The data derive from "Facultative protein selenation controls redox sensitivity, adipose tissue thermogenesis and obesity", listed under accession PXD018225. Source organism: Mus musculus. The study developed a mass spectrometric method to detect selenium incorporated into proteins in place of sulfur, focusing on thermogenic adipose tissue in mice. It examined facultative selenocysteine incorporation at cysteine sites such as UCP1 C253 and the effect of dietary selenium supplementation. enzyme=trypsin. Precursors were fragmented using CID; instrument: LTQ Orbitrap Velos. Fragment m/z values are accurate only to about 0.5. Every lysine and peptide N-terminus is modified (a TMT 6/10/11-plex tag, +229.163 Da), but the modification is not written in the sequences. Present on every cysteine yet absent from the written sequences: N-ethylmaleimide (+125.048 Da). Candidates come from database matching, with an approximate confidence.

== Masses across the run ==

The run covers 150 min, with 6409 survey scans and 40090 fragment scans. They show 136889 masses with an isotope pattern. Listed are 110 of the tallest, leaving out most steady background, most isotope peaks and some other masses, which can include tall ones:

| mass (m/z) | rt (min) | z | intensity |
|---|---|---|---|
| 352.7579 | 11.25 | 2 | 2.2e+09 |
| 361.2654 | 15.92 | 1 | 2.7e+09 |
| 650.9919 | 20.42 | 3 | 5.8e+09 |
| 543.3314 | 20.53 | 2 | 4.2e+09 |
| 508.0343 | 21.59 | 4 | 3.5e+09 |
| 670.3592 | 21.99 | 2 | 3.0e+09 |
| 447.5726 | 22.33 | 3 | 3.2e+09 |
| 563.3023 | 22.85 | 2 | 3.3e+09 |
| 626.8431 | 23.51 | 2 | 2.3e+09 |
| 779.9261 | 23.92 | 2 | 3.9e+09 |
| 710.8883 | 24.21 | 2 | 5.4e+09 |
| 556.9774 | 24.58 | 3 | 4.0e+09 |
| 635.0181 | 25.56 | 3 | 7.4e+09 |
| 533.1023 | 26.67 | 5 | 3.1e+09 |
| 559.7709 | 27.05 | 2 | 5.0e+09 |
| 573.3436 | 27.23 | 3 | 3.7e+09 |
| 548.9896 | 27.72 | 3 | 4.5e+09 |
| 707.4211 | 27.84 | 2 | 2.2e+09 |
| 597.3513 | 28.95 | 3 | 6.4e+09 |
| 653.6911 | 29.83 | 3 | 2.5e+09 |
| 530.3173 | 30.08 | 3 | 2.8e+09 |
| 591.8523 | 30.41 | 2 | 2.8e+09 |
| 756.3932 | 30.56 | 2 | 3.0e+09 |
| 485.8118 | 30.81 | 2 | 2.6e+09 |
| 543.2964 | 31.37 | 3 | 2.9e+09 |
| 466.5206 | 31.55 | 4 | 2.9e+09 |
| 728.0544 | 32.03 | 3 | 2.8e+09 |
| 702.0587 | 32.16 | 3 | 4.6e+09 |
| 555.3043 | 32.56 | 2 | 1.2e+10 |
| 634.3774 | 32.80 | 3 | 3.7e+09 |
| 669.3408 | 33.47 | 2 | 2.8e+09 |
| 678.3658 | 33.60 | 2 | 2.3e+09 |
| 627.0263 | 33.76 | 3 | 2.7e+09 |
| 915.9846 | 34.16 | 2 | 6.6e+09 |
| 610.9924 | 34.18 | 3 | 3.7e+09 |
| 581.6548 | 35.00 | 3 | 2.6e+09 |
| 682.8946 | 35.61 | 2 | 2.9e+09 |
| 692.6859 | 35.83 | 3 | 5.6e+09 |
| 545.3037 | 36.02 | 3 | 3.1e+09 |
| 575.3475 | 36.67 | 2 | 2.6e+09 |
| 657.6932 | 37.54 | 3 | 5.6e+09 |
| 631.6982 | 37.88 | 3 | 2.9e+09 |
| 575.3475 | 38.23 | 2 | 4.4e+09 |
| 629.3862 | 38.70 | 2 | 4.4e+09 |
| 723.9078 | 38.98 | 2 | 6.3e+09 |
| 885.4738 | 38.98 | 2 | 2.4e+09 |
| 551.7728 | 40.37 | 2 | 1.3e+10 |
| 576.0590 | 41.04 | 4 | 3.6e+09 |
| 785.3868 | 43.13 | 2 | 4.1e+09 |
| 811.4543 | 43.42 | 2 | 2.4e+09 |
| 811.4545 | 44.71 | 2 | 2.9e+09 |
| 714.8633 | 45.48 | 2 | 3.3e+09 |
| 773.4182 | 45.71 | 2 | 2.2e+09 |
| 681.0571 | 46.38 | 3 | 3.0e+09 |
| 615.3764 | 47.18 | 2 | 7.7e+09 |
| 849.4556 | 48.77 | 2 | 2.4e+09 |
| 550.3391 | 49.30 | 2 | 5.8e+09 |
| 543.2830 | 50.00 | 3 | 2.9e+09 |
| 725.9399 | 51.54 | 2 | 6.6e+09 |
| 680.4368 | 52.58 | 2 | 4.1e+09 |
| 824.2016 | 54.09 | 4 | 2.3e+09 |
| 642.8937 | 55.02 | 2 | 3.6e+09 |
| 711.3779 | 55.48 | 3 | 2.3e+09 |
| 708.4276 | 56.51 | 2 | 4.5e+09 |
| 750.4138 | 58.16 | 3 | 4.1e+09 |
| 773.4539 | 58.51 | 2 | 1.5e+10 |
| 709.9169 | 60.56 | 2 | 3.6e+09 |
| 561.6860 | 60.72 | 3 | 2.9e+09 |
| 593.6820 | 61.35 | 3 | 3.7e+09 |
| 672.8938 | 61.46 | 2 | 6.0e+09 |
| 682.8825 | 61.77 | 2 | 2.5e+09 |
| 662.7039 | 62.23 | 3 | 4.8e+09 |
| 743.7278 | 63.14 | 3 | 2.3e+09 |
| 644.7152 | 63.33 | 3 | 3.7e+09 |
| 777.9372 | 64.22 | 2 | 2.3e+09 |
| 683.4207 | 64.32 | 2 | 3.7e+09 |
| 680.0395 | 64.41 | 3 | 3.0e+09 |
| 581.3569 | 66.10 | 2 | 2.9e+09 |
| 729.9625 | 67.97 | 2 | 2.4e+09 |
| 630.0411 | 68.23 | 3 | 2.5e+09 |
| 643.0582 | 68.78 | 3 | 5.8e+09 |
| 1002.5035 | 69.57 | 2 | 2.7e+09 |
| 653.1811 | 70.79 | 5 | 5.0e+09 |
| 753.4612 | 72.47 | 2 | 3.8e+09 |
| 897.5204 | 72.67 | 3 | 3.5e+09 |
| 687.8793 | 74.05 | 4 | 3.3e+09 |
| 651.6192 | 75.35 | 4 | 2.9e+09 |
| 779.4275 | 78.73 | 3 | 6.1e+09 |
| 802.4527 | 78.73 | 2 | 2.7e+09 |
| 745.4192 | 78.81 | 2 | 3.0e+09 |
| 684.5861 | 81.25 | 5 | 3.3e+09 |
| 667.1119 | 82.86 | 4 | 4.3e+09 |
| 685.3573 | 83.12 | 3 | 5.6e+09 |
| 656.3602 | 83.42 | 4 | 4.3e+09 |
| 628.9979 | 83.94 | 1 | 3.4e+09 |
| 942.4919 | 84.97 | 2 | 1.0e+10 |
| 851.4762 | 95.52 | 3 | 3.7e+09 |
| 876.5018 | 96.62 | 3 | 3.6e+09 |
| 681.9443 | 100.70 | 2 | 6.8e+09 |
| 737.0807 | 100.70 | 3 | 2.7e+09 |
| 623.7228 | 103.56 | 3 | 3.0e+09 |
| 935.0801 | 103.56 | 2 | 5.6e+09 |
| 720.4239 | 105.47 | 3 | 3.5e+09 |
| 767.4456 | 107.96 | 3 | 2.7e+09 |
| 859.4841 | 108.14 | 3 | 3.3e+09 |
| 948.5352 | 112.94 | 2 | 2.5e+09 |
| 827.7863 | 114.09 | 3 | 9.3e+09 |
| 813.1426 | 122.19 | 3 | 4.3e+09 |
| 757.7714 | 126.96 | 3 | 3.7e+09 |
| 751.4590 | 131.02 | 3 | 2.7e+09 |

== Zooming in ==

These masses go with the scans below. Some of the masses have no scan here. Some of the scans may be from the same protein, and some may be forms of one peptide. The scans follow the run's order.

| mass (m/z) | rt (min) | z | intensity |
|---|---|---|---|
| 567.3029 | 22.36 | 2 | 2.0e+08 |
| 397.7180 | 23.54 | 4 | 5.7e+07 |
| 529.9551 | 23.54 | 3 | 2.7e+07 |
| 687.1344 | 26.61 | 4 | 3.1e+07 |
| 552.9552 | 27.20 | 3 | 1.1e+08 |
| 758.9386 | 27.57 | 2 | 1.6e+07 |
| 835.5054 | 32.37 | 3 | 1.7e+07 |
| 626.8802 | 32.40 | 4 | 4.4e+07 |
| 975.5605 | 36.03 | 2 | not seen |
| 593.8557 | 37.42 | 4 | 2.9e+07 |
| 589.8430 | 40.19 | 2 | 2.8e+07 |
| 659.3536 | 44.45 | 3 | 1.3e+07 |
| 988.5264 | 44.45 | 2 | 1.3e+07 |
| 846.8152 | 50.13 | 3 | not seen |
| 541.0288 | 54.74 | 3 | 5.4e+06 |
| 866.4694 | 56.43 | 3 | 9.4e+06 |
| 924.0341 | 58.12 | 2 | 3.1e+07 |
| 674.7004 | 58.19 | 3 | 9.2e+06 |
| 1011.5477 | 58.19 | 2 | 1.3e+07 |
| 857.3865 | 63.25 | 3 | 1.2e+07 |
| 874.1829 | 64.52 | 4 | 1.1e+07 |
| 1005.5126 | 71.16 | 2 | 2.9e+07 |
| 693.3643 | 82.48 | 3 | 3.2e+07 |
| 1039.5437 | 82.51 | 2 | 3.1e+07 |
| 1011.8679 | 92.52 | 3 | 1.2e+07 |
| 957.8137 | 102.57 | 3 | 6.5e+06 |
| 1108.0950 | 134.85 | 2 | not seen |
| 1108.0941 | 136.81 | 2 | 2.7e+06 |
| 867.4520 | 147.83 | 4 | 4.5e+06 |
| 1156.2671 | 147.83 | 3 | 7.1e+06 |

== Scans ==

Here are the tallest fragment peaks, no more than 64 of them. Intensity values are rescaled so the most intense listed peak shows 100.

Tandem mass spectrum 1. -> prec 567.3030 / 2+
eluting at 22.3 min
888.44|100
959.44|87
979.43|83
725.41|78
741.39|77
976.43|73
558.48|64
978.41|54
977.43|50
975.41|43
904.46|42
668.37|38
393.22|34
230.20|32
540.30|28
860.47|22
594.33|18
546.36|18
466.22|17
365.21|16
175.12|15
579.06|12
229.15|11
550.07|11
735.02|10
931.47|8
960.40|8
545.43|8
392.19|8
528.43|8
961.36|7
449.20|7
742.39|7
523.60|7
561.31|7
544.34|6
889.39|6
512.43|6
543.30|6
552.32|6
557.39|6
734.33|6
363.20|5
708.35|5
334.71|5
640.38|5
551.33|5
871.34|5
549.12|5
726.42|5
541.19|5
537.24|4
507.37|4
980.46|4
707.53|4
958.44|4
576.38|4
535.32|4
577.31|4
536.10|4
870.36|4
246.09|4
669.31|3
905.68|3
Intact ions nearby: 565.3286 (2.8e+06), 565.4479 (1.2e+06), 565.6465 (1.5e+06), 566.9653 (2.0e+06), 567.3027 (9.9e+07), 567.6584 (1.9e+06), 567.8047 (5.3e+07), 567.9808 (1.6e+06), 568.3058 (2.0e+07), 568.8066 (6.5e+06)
Suggested sequence: YFQGYAR 0.99
Peak identities: {"175.12": "y_1", "229.15": "y_2-NH3", "246.09": "y_2", "365.21": "a_1", "392.19": "y_3-NH3", "393.22": "b_1", "449.20": "y_4-NH3", "466.22": "y_4", "512.43": "a_2", "540.30": "b_2", "541.19": "b_2 isotope", "558.48": "prec-H2O 2+", "594.33": "y_5", "640.38": "a_3", "668.37": "b_3", "669.31": "b_3 isotope", "708.35": "b_4-NH3", "725.41": "b_4", "726.42": "b_4 isotope", "741.39": "y_6", "742.39": "y_6 isotope", "860.47": "a_5", "870.36": "b_5-H2O", "871.34": "b_5-NH3", "888.44": "b_5", "889.39": "b_5 isotope", "931.47": "a_6", "959.44": "b_6", "960.40": "b_6 isotope"}

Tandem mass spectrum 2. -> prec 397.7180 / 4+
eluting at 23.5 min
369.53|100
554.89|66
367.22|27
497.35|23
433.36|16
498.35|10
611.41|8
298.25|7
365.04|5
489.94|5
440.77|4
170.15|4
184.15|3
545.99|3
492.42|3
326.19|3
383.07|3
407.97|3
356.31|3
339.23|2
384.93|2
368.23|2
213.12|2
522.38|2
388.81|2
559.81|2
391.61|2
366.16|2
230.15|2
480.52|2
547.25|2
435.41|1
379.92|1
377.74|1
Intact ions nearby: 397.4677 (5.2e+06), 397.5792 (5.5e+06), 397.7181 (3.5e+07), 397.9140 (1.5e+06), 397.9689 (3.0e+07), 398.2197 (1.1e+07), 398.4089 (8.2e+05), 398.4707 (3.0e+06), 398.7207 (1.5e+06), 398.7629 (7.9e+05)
Suggested sequence: HIDGREESFRI 0.99
Peak identities: {"184.15": "b_1 2+", "298.25": "b_3 2+", "339.23": "a_1", "367.22": "b_1", "368.23": "b_1 isotope", "497.35": "y_8 2+", "554.89": "y_9 2+", "611.41": "y_10 2+"}

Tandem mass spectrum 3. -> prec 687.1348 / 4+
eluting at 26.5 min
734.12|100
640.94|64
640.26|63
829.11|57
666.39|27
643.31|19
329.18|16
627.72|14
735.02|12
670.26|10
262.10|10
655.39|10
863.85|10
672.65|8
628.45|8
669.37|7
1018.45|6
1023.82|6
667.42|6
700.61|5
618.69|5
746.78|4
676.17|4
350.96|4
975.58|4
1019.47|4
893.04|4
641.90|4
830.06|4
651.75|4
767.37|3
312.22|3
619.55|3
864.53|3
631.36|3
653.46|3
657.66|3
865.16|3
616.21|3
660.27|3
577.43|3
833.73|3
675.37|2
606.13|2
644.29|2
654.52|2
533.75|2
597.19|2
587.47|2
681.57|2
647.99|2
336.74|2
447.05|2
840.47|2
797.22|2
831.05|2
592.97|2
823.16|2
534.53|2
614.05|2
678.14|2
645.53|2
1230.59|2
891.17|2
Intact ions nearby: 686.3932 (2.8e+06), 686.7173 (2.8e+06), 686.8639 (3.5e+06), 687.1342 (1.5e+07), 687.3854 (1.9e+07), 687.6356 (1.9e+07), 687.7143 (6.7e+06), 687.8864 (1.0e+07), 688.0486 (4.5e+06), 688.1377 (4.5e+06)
Suggested sequence: KLPPATSTPDPSKTEMDSR 0.99
Peak identities: {"262.10": "y_2", "577.43": "b_7 2+", "587.47": "b_1", "627.72": "b_8 2+", "640.26": "y_9 2+", "670.26": "b_13 3+", "672.65": "a_2", "700.61": "b_2", "734.12": "b_10 2+", "829.11": "b_17 3+", "840.47": "y_13 2+"}

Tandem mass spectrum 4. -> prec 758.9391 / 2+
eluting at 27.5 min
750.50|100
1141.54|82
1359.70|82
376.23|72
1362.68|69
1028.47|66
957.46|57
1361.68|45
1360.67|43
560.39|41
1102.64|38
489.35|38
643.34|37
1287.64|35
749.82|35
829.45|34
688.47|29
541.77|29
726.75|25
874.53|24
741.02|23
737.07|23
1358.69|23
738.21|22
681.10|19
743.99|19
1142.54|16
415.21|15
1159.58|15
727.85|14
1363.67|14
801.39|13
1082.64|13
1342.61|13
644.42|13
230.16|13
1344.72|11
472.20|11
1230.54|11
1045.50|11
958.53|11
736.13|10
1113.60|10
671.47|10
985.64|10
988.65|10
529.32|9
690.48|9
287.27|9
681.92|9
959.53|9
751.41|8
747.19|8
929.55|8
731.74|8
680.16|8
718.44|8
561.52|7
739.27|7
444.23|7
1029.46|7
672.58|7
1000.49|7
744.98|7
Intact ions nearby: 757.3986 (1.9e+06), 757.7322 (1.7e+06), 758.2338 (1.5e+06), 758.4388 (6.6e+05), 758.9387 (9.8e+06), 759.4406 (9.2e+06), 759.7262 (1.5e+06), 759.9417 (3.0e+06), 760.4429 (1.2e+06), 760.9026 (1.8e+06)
Suggested sequence: GQGGNWQALK 0.99
Peak identities: {"287.27": "b_1", "376.23": "y_1", "415.21": "b_2", "444.23": "a_3", "472.20": "b_3", "489.35": "y_2", "529.32": "b_4", "560.39": "y_3", "561.52": "y_3 isotope", "643.34": "b_5", "644.42": "b_5 isotope", "671.47": "y_4-NH3", "688.47": "y_4", "749.82": "prec-H2O 2+", "801.39": "a_6", "829.45": "b_6", "874.53": "y_5", "957.46": "b_7", "958.53": "b_7 isotope", "988.65": "y_6", "1000.49": "a_8", "1028.47": "b_8", "1029.46": "b_8 isotope", "1045.50": "y_7", "1102.64": "y_8", "1113.60": "a_9", "1141.54": "b_9", "1142.54": "b_9 isotope", "1230.54": "y_9"}

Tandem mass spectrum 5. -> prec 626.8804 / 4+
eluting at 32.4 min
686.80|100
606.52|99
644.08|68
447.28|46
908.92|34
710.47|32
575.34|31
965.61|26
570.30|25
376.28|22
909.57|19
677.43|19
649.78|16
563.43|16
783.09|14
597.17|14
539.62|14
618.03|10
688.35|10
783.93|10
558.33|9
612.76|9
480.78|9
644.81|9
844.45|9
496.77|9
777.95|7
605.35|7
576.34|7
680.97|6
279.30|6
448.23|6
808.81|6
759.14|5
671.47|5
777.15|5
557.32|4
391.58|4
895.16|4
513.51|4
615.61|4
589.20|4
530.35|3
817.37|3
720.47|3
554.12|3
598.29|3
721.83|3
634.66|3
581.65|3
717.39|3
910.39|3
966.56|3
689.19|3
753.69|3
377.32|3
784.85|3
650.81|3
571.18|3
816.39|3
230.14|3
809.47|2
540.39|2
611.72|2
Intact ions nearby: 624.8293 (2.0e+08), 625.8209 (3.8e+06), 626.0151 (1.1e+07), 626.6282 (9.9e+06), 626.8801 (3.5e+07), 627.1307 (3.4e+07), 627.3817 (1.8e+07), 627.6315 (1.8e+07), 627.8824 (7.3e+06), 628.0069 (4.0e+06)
Suggested sequence: VKKEWEEAELQAK 0.99
Peak identities: {"376.28": "y_1", "377.32": "y_1 isotope", "447.28": "y_2", "448.23": "y_2 isotope", "496.77": "b_6 3+", "539.62": "b_7 3+", "557.32": "y_3-H2O", "558.33": "y_3-NH3", "563.43": "b_8 3+", "575.34": "y_3", "576.34": "y_3 isotope", "606.52": "b_9 3+", "644.08": "b_10 3+", "686.80": "b_11 3+", "688.35": "y_4", "689.19": "y_4 isotope", "710.47": "b_12 3+", "844.45": "b_8 2+", "908.92": "b_9 2+", "965.61": "b_10 2+"}

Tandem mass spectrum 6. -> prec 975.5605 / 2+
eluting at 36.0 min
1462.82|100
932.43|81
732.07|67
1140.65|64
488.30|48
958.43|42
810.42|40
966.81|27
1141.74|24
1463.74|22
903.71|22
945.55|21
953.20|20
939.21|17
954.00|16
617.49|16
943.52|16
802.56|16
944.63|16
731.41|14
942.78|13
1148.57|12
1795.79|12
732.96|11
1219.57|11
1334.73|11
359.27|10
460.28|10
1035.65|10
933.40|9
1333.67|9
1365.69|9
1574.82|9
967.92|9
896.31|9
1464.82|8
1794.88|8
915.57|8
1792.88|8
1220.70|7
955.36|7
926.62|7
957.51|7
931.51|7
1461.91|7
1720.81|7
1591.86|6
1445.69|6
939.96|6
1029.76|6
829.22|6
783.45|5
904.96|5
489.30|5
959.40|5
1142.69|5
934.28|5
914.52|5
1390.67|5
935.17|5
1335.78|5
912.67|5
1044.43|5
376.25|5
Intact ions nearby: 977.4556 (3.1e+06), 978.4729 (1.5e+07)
Suggested sequence: EEPPQPQLANGALK 0.99
Peak identities: {"359.27": "b_1", "376.25": "y_1", "460.28": "a_2", "488.30": "b_2", "489.30": "y_2", "617.49": "y_4", "731.41": "y_5", "732.07": "y_12 2+", "802.56": "y_6", "810.42": "b_5", "915.57": "y_7", "966.81": "prec-H2O 2+", "1140.65": "y_9", "1141.74": "y_9 isotope", "1148.57": "b_8", "1219.57": "b_9", "1220.70": "b_9 isotope", "1333.67": "b_10", "1365.69": "y_11", "1390.67": "b_11", "1461.91": "b_12", "1462.82": "y_12", "1463.74": "y_12 isotope", "1574.82": "b_13", "1591.86": "y_13"}

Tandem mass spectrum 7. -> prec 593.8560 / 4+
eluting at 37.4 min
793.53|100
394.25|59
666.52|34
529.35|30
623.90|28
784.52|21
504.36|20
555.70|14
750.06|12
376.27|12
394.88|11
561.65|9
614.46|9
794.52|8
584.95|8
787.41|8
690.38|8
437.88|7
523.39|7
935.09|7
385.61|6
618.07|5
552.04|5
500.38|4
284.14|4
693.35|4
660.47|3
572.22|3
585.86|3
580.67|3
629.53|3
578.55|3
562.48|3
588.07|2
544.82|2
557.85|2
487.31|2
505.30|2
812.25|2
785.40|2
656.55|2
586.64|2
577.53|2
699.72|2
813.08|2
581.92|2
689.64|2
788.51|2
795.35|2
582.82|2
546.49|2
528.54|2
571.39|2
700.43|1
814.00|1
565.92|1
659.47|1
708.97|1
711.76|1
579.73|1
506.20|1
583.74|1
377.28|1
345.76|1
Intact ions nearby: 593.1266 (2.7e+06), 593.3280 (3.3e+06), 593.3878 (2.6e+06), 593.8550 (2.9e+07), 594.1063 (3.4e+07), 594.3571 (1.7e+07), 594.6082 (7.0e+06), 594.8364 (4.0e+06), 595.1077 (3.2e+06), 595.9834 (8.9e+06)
Suggested sequence: KRDEVAVELSPWQK 0.99
Peak identities: {"376.27": "y_1", "377.28": "y_1 isotope", "394.25": "y_4 2+", "437.88": "y_5 2+", "487.31": "y_2-NH3", "504.36": "y_2", "505.30": "y_2 isotope", "529.35": "b_10 3+", "561.65": "b_11 3+", "623.90": "b_12 3+", "666.52": "b_13 3+", "690.38": "y_3", "750.06": "b_9 2+", "784.52": "b_10-H2O 2+", "787.41": "y_4", "788.51": "y_4 isotope", "793.53": "b_10 2+", "935.09": "b_12 2+"}

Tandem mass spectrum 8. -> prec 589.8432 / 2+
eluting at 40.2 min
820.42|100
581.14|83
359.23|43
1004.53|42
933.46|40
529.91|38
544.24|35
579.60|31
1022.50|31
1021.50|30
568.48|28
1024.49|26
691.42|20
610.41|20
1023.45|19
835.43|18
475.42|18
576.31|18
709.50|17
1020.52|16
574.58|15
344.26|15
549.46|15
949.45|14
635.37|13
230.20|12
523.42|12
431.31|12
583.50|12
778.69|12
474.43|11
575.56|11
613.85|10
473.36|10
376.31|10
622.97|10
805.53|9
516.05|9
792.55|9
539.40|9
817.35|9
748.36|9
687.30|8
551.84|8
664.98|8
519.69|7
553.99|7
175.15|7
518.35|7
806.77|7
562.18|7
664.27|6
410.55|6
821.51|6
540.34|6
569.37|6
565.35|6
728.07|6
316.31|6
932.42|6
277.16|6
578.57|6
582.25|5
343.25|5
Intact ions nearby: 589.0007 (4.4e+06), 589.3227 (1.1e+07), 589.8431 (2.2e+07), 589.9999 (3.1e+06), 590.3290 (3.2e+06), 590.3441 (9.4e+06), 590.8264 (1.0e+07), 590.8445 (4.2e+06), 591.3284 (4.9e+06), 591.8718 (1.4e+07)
Suggested sequence: NSIFELAR 0.99
Peak identities: {"175.15": "y_1", "316.31": "a_1", "344.26": "b_1", "359.23": "y_3", "431.31": "b_2", "544.24": "b_3", "581.14": "prec-H2O 2+", "635.37": "y_5", "691.42": "b_4", "748.36": "y_6", "820.42": "b_5", "821.51": "b_5 isotope", "835.43": "y_7", "933.46": "b_6", "1004.53": "b_7"}

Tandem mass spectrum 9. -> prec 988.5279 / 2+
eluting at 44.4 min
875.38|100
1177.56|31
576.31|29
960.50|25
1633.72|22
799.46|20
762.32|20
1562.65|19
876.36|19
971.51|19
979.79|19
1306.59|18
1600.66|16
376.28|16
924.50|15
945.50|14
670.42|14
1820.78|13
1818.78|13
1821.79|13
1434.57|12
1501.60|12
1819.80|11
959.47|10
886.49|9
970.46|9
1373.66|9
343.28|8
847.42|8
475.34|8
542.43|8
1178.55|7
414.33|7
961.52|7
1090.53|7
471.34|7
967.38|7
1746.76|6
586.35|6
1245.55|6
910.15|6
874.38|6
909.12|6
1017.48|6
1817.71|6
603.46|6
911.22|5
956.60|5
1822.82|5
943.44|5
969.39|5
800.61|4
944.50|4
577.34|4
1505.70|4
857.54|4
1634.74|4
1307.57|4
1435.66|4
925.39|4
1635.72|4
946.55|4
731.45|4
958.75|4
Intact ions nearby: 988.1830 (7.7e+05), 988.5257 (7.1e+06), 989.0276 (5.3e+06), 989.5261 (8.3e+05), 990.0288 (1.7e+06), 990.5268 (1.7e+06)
Suggested sequence: LAGAQESMCQQVK 0.99
Peak identities: {"343.28": "b_1", "376.28": "y_1", "414.33": "b_2", "471.34": "b_3", "475.34": "y_2", "542.43": "b_4", "586.35": "y_3-NH3", "603.46": "y_3", "670.42": "b_5", "731.45": "y_4", "799.46": "b_6", "800.61": "b_6 isotope", "886.49": "b_7", "959.47": "y_5", "979.79": "prec-H2O 2+", "1017.48": "b_8", "1090.53": "y_6", "1177.56": "y_7", "1178.55": "y_7 isotope", "1245.55": "b_9", "1306.59": "y_8", "1307.57": "y_8 isotope", "1373.66": "b_10", "1434.57": "y_9", "1435.66": "y_9 isotope", "1501.60": "b_11", "1505.70": "y_10", "1562.65": "y_11", "1600.66": "b_12", "1633.72": "y_12", "1634.74": "y_12 isotope"}

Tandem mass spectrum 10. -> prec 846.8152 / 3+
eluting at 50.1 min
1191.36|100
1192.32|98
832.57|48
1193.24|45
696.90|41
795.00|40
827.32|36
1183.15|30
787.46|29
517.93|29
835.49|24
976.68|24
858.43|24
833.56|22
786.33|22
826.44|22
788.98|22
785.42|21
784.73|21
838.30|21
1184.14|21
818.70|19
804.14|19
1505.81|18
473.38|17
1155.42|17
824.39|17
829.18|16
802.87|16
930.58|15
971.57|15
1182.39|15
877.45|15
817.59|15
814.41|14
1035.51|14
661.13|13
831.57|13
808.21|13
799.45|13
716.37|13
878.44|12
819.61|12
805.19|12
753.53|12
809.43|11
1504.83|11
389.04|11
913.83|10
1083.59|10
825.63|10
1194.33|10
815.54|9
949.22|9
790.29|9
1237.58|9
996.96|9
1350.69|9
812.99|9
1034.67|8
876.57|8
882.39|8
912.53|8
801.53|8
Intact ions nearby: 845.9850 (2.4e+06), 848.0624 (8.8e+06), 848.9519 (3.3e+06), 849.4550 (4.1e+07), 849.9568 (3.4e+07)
Suggested sequence: KLTELSMQDEELMKR 0.90
Peak identities: {"389.04": "y_4 2+", "517.93": "y_6 2+", "788.98": "b_14 3+", "801.53": "b_3", "817.59": "b_10 2+", "882.39": "b_11 2+", "912.53": "b_4-H2O", "930.58": "b_4", "976.68": "y_14 2+", "1034.67": "y_6", "1183.15": "b_14 2+", "1504.83": "b_9"}

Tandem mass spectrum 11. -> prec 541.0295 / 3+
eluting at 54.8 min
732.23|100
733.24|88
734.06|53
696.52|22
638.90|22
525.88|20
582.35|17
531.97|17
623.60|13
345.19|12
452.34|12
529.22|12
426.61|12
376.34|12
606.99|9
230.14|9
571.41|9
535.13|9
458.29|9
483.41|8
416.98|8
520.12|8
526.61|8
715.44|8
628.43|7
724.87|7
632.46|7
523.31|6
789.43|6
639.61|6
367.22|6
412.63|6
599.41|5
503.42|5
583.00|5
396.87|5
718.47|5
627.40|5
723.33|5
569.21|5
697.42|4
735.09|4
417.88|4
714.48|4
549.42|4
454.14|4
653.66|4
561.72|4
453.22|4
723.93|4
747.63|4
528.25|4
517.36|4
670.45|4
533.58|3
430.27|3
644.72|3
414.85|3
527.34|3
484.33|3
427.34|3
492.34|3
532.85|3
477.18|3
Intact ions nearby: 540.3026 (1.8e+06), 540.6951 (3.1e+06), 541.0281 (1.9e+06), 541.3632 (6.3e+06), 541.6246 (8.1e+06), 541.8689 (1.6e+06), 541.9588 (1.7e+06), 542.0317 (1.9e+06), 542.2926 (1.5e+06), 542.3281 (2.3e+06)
Suggested sequence: DIIFAVKK 0.99
Peak identities: {"345.19": "b_1", "376.34": "y_1", "416.98": "y_3 2+", "426.61": "y_7 3+", "430.27": "a_2", "452.34": "y_4 2+", "458.29": "b_2", "525.88": "y_5 2+", "535.13": "prec-H2O 3+", "571.41": "b_3", "582.35": "y_6 2+", "623.60": "b_7 2+", "638.90": "y_7 2+", "718.47": "b_4", "789.43": "b_5"}

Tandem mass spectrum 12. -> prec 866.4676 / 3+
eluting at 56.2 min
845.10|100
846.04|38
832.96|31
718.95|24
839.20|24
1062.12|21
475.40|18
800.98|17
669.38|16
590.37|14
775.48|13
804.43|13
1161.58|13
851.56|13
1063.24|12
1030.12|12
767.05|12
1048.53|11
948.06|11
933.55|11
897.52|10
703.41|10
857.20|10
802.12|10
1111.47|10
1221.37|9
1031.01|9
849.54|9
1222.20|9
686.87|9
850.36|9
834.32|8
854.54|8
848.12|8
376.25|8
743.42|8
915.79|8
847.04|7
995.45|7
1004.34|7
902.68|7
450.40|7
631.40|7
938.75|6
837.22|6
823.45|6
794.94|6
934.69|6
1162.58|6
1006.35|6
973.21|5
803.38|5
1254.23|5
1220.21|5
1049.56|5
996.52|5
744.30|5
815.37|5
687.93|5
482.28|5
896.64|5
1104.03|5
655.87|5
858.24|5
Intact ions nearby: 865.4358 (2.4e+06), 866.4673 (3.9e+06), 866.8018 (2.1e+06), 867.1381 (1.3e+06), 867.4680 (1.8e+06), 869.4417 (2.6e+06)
Suggested sequence: NKM(ox)DENMVIDETLDVK 0.95
Peak identities: {"376.25": "y_1", "475.40": "y_2", "482.28": "b_4 2+", "590.37": "y_3", "669.38": "b_7 2+", "703.41": "y_4", "718.95": "b_8 2+", "775.48": "b_9 2+", "804.43": "y_5", "832.96": "b_10 2+", "897.52": "b_11 2+", "933.55": "y_6", "934.69": "y_6 isotope", "948.06": "b_12 2+", "995.45": "b_13-H2O 2+", "1048.53": "y_7", "1049.56": "y_7 isotope", "1062.12": "b_14 2+", "1111.47": "b_15 2+", "1161.58": "y_8", "1162.58": "y_8 isotope"}

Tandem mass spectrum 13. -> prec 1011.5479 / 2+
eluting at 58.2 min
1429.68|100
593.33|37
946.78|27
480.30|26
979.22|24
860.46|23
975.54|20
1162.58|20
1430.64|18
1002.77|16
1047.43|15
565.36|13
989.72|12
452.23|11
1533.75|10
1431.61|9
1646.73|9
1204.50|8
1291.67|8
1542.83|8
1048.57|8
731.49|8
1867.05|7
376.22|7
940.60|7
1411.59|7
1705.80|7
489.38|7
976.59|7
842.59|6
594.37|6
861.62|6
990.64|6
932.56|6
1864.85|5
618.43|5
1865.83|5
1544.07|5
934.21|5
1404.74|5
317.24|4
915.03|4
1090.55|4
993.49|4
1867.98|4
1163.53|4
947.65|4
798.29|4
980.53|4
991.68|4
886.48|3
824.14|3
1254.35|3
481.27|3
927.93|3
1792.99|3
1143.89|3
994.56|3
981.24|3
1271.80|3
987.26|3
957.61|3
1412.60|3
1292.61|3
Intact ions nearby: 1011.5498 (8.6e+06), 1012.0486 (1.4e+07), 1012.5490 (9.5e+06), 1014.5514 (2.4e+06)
Suggested sequence: SYLPQNDDELELK 0.99
Peak identities: {"317.24": "b_1", "376.22": "y_1", "452.23": "a_2", "480.30": "b_2", "481.27": "b_2 isotope", "489.38": "y_2", "565.36": "a_3", "593.33": "b_3", "594.37": "b_3 isotope", "618.43": "y_3", "731.49": "y_4", "842.59": "y_5-H2O", "860.46": "y_5", "861.62": "y_5 isotope", "932.56": "b_6", "957.61": "y_6-H2O", "975.54": "y_6", "976.59": "y_6 isotope", "1002.77": "prec-H2O 2+", "1047.43": "b_7", "1048.57": "b_7 isotope", "1090.55": "y_7", "1162.58": "b_8", "1163.53": "b_8 isotope", "1204.50": "y_8", "1291.67": "b_9", "1292.61": "b_9 isotope", "1404.74": "b_10", "1429.68": "y_10", "1430.64": "y_10 isotope", "1533.75": "b_11", "1542.83": "y_11", "1646.73": "b_12", "1705.80": "y_12"}

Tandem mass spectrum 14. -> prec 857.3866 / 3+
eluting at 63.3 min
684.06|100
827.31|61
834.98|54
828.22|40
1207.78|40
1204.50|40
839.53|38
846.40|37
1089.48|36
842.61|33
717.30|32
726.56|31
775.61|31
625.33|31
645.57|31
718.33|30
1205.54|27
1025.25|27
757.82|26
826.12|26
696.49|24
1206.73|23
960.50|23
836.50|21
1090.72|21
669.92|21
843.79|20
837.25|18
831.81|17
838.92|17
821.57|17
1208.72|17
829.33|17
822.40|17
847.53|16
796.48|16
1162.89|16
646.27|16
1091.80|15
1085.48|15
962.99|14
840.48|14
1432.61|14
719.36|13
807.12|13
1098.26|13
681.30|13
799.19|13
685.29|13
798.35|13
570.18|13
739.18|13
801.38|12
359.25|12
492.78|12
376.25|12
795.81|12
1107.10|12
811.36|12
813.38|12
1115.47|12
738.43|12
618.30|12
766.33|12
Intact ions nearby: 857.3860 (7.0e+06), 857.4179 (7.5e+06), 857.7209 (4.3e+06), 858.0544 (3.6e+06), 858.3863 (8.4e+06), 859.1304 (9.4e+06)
Suggested sequence: EMCHPGECPFNCNQK 0.99
Peak identities: {"359.25": "b_1", "376.25": "y_1", "570.18": "b_7 2+", "618.30": "y_3", "684.06": "b_8 2+", "717.30": "y_8 2+", "846.40": "y_4", "847.53": "y_4 isotope", "960.50": "y_5", "1204.50": "y_7", "1205.54": "y_7 isotope", "1432.61": "y_8"}

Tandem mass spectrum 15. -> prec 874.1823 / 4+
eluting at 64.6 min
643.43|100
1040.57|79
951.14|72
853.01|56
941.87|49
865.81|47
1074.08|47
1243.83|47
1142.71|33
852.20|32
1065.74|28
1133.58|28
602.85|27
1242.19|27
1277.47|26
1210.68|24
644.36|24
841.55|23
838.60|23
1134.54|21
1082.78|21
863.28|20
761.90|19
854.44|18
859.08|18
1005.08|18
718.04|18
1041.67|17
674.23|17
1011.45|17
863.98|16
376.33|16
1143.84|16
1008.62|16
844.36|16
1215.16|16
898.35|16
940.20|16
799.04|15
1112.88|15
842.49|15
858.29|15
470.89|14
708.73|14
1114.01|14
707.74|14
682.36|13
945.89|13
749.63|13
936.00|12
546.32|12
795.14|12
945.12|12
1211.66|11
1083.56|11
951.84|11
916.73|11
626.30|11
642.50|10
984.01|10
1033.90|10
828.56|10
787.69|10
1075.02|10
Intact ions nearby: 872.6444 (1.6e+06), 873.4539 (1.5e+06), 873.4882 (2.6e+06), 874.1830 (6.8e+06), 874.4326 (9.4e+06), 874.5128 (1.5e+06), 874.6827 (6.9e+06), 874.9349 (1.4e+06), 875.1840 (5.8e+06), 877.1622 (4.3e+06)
Suggested sequence: GPNGASAGVAAQHSQCFAAWYGHCPGLK 0.99
Peak identities: {"376.33": "y_1", "546.32": "y_3", "626.30": "b_5", "643.43": "y_4", "644.36": "y_4 isotope", "718.04": "b_14 2+", "841.55": "b_8", "842.49": "b_8 isotope", "852.20": "y_19 3+", "951.14": "b_24 3+ or y_23-H2O 3+", "1005.08": "b_18 2+", "1008.62": "y_6", "1011.45": "b_10", "1040.57": "b_19 2+ or b_27 3+", "1065.74": "y_7", "1074.08": "y_15 2+", "1082.78": "b_11", "1133.58": "b_20 2+ or y_16-H2O 2+", "1142.71": "y_16 2+", "1210.68": "b_12 or y_8-H2O", "1215.16": "b_21 2+", "1242.19": "y_18 2+", "1243.83": "b_22 2+"}

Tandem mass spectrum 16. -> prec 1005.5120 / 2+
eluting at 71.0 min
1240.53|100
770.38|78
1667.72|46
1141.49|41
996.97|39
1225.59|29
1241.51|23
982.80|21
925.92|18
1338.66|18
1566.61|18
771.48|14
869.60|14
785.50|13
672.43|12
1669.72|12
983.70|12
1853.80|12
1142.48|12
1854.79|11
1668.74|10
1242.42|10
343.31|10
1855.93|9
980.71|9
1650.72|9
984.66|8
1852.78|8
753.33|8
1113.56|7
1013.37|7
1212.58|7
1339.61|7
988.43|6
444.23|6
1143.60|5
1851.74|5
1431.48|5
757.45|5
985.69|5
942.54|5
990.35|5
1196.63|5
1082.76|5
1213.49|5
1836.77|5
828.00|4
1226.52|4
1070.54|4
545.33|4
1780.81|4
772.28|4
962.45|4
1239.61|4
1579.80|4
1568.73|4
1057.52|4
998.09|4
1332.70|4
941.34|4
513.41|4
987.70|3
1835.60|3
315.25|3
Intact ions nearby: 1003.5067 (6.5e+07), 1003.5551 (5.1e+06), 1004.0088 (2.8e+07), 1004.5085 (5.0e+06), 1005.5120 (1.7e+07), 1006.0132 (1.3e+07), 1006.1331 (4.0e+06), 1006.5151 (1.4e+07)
Suggested sequence: ITCLCQVPQNAANR 0.99
Peak identities: {"315.25": "a_1", "343.31": "b_1", "444.23": "b_2", "545.33": "y_5", "672.43": "b_3", "753.33": "y_7-NH3", "757.45": "a_4", "770.38": "y_7", "771.48": "y_7 isotope", "785.50": "b_4", "869.60": "y_8", "996.97": "prec-H2O 2+", "1013.37": "b_5", "1113.56": "a_6", "1141.49": "b_6", "1142.48": "b_6 isotope", "1212.58": "a_7", "1225.59": "y_10", "1226.52": "y_10 isotope", "1240.53": "b_7", "1241.51": "b_7 isotope", "1338.66": "y_11", "1339.61": "y_11 isotope", "1566.61": "y_12", "1579.80": "b_10", "1650.72": "b_11", "1667.72": "y_13", "1668.74": "y_13 isotope"}

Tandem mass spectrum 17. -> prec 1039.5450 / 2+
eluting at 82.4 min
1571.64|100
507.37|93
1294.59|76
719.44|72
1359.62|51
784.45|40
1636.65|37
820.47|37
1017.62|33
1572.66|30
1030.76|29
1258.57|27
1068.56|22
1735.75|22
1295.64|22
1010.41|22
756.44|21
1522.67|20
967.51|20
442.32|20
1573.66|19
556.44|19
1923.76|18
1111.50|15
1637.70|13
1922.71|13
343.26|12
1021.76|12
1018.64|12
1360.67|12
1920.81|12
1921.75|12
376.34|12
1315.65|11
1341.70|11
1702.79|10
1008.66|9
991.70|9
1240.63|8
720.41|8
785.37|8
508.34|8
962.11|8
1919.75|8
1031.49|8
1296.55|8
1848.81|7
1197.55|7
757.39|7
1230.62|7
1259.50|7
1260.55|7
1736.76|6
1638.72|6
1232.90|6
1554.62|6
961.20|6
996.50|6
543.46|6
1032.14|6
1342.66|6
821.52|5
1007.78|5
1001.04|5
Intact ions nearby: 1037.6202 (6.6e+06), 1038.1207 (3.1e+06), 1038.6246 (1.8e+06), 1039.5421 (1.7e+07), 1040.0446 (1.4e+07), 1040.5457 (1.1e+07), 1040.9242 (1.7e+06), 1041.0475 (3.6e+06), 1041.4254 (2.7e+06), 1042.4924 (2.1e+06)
Suggested sequence: LVNCPETFTPDMK 0.99
Peak identities: {"343.26": "b_1", "376.34": "y_1", "442.32": "b_2", "507.37": "y_2", "508.34": "y_2 isotope", "556.44": "b_3", "719.44": "y_4", "720.41": "y_4 isotope", "756.44": "a_4", "784.45": "b_4", "785.37": "b_4 isotope", "820.47": "y_5", "821.52": "y_5 isotope", "967.51": "y_6", "1010.41": "b_6", "1030.76": "prec-H2O 2+", "1068.56": "y_7", "1111.50": "b_7", "1197.55": "y_8", "1230.62": "a_8", "1240.63": "b_8-H2O", "1258.57": "b_8", "1259.50": "b_8 isotope", "1294.59": "y_9", "1295.64": "y_9 isotope", "1341.70": "b_9-H2O", "1359.62": "b_9", "1360.67": "b_9 isotope", "1522.67": "y_10", "1554.62": "b_11-NH3", "1571.64": "b_11", "1572.66": "b_11 isotope", "1636.65": "y_11", "1637.70": "y_11 isotope", "1702.79": "b_12", "1735.75": "y_12", "1736.76": "y_12 isotope"}

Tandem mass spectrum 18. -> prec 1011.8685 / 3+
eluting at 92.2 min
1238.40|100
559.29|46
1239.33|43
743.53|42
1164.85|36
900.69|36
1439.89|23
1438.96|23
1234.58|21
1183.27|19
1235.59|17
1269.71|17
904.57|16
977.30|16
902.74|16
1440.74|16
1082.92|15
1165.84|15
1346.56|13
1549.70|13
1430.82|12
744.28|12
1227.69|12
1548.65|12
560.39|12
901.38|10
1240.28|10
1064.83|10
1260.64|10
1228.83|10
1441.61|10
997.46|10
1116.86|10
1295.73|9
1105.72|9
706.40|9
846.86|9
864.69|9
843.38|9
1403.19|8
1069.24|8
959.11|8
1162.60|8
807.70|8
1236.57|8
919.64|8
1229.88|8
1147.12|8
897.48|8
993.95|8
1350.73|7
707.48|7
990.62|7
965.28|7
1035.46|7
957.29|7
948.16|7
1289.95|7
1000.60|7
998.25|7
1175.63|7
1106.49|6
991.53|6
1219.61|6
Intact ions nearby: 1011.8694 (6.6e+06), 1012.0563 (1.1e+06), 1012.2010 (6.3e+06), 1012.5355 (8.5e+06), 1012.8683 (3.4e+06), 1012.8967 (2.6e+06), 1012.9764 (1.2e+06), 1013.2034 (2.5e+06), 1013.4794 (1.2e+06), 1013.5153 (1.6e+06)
Suggested sequence: LTDFPPIKDQADEAQYCQLVR 0.99
Peak identities: {"559.29": "b_3", "560.39": "b_3 isotope", "706.40": "b_4", "743.53": "y_5 or b_9 2+", "807.70": "b_10 2+", "843.38": "b_11 2+", "900.69": "b_12 2+ or b_6", "965.28": "b_13 2+", "1000.60": "b_14 2+", "1064.83": "b_15 2+", "1105.72": "y_8", "1164.85": "y_17 2+", "1234.58": "y_9", "1235.59": "y_9 isotope", "1238.40": "y_18 2+", "1295.73": "y_19 2+", "1346.56": "y_20 2+", "1548.65": "y_12", "1549.70": "y_12 isotope"}

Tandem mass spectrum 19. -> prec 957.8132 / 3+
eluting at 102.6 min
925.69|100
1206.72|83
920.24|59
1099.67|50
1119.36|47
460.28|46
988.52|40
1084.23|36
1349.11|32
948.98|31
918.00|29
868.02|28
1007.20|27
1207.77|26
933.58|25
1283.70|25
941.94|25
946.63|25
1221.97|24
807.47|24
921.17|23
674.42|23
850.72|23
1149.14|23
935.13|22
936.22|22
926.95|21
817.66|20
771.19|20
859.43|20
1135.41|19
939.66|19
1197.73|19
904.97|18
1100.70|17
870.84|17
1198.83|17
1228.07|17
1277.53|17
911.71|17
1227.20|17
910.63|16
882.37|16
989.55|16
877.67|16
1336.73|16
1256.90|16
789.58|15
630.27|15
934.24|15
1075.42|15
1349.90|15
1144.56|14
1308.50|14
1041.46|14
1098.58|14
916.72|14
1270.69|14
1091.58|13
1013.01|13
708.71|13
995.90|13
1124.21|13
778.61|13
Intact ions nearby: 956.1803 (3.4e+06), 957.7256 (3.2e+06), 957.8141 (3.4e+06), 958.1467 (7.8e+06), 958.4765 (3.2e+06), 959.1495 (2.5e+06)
Suggested sequence: ETLAYLSSLEEEGTMENADVTALR 0.99
Peak identities: {"460.28": "y_4 or b_2", "674.42": "y_6", "807.47": "b_5", "859.43": "y_8", "868.02": "b_14-H2O 2+", "988.52": "y_9", "1007.20": "b_16 2+", "1099.67": "b_18 2+", "1197.73": "b_20-H2O 2+ or y_22-H2O 2+", "1206.72": "y_22 2+ or b_20 2+", "1283.70": "b_22-H2O 2+", "1336.73": "b_10", "1349.11": "b_23 2+"}

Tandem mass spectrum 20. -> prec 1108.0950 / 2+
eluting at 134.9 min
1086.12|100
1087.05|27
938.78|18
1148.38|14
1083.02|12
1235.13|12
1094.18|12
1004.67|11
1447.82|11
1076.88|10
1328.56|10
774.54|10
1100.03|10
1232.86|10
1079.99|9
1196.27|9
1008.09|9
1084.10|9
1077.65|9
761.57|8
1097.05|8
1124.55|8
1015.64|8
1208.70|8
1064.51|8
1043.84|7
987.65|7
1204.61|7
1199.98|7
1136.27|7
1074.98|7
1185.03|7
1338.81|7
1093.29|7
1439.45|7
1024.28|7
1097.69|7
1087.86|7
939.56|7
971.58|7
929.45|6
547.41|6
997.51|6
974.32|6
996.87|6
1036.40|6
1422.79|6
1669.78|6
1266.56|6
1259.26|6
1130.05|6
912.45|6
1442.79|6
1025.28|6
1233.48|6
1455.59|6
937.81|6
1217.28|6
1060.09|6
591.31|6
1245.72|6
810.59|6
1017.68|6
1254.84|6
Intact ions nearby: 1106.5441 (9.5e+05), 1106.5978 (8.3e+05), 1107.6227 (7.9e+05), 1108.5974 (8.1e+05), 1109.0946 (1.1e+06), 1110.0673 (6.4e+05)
Suggested sequence: MLGNEICLCIVGNK 0.90
Peak identities: {"547.41": "y_3", "774.54": "b_5", "987.65": "y_6", "1100.03": "prec-NH3 2+", "1328.56": "y_8"}

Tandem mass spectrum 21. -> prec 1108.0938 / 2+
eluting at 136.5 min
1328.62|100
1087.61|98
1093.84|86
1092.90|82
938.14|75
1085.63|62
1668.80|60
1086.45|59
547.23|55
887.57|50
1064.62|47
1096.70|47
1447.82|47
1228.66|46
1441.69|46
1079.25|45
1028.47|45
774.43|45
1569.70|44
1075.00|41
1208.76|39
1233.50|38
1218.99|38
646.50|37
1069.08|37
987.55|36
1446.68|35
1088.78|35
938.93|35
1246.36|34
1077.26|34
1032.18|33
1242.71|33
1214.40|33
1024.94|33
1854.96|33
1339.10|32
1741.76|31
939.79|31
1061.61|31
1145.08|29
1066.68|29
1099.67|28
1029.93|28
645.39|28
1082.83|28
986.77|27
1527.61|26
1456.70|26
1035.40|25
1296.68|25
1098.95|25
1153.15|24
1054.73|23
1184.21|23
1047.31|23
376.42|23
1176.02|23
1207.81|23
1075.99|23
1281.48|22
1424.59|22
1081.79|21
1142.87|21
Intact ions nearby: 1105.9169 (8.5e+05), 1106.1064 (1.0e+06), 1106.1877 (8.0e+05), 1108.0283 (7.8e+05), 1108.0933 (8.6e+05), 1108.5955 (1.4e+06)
Same precursor as scan 20, but 2 min later. The peaks in common include that scan's b_5, y_3, y_6 and y_8.
Suggested sequence: MLGNEICLCIVGNK 0.99
Peak identities: {"376.42": "y_1", "547.23": "y_3", "645.39": "b_4", "646.50": "y_4", "774.43": "b_5", "887.57": "b_6", "987.55": "y_6", "1098.95": "prec-H2O 2+", "1228.66": "b_8", "1328.62": "y_8", "1424.59": "y_9-NH3", "1441.69": "y_9", "1456.70": "b_9", "1569.70": "b_10", "1668.80": "b_11", "1741.76": "y_12", "1854.96": "y_13"}

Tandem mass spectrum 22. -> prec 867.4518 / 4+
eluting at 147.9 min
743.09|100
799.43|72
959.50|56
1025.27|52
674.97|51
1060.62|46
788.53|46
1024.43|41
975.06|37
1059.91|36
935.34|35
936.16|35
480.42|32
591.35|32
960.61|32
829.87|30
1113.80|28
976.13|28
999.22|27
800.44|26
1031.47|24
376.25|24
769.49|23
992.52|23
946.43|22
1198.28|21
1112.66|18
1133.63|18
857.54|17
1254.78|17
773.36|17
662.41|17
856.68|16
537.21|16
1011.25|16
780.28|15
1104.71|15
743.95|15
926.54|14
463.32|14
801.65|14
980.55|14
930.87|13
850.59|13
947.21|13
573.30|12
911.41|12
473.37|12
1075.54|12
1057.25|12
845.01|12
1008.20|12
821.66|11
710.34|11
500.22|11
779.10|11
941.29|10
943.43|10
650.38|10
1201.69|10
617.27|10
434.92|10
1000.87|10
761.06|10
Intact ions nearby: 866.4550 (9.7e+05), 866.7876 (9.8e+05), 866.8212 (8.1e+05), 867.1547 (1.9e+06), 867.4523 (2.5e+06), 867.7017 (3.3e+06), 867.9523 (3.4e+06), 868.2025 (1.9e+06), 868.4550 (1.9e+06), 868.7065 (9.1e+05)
Suggested sequence: DNNPVVMLENELMYGVAFELPAEAQSK 0.99
Peak identities: {"376.25": "y_1", "463.32": "y_2", "480.42": "y_7 2+", "573.30": "b_3", "591.35": "y_3", "662.41": "y_4", "674.97": "y_10 2+", "710.34": "y_11 2+", "769.49": "b_5", "773.36": "y_5-H2O", "788.53": "y_13 2+", "935.34": "y_15 2+", "946.43": "b_14 2+", "959.50": "y_7", "960.61": "y_7 isotope", "975.06": "b_15 2+", "992.52": "y_16 2+", "1024.43": "b_16 2+", "1059.91": "b_17 2+", "1112.66": "b_8", "1113.80": "y_18 2+", "1133.63": "b_18 2+", "1198.28": "b_19 2+", "1201.69": "y_9", "1254.78": "b_20 2+"}

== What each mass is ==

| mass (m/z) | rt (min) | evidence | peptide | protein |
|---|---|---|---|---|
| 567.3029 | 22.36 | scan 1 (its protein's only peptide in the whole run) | YFQGYAR | Ltc4s (rests on one peptide) |
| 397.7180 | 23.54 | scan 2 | HIDGREESFRI | Bckdk |
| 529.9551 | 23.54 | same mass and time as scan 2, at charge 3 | HIDGREESFRI | Bckdk |
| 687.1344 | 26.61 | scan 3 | KLPPATSTPDPSKTEMDSR | Sh3kbp1 |
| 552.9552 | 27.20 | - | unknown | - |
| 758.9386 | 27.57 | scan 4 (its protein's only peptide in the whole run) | GQGGNWQALK | Ppan (rests on one peptide) |
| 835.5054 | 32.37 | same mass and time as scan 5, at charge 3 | VKKEWEEAELQAK | Aplp2 |
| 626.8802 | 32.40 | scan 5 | VKKEWEEAELQAK | Aplp2 |
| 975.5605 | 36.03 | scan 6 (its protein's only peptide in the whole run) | EEPPQPQLANGALK | Rab5if (rests on one peptide) |
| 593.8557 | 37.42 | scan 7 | KRDEVAVELSPWQK | Nfxl1 |
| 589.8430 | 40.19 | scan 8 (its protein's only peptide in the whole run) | NSIFELAR | Adar (rests on one peptide) |
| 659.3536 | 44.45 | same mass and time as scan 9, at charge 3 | LAGAQESMCQQVK | Hip1 |
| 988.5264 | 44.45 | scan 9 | LAGAQESMCQQVK | Hip1 |
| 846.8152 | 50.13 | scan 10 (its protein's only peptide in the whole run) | KLTELSMQDEELMKR | Timm10 (rests on one peptide) |
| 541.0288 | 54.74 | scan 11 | DIIFAVKK | Pdhb |
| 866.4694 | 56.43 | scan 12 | NKM(ox)DENMVIDETLDVK | Aplp2 |
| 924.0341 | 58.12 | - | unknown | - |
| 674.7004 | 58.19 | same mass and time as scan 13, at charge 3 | SYLPQNDDELELK | Sh3kbp1 |
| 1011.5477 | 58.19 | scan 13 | SYLPQNDDELELK | Sh3kbp1 |
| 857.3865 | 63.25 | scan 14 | EMCHPGECPFNCNQK | Nfxl1 |
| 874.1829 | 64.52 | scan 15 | GPNGASAGVAAQHSQCFAAWYGHCPGLK | Pdhb |
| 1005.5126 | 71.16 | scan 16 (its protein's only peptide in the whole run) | ITCLCQVPQNAANR | Aars1 (rests on one peptide) |
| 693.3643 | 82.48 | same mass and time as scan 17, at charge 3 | LVNCPETFTPDMK | Pdpr |
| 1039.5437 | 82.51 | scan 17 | LVNCPETFTPDMK | Pdpr |
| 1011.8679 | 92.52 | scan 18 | LTDFPPIKDQADEAQYCQLVR | Bckdk |
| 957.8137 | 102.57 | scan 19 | ETLAYLSSLEEEGTMENADVTALR | Hip1 |
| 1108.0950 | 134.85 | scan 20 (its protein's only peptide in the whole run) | MLGNEICLCIVGNK | Rab21 (rests on one peptide) |
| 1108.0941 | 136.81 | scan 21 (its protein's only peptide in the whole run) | MLGNEICLCIVGNK | Rab21 (rests on one peptide) |
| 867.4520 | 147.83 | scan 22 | DNNPVVMLENELMYGVAFELPAEAQSK | Pdhb |
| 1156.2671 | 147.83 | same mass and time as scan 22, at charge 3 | DNNPVVMLENELMYGVAFELPAEAQSK | Pdhb |

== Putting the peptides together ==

- Scans 2 and 18: 2 peptides of Branched-chain alpha-ketoacid dehydrogenase kinase (Bckdk, O55028). These scans cover residues 136-156 and 402-412 of its 412 residues.
- Scans 3 and 13: 2 peptides of SH3 domain-containing kinase-binding protein 1 (Sh3kbp1, Q8R550). These scans cover residues 108-120 and 291-309 of its 709 residues.
- Scans 5 and 12: 2 peptides of Amyloid beta precursor like protein 2 (Aplp2, Q06335). These scans cover residues 352-364 and 591-606 of its 707 residues.
- Scans 7 and 14: 2 peptides of Nuclear transcription factor, X-box binding-like 1 (Nfxl1, E9Q8I7). These scans cover residues 788-802 and 880-893 of its 918 residues.
- Scans 9 and 19: 2 peptides of Huntingtin-interacting protein 1 (Hip1, Q8VD75). These scans cover residues 597-609 and 723-746 of its 1029 residues.
- Scans 11, 15 and 22: 3 peptides of Pyruvate dehydrogenase E1 component subunit beta, mitochondrial (Pdhb, Q9D051). These scans cover residues 146-173, 193-219 and 348-355 of its 359 residues.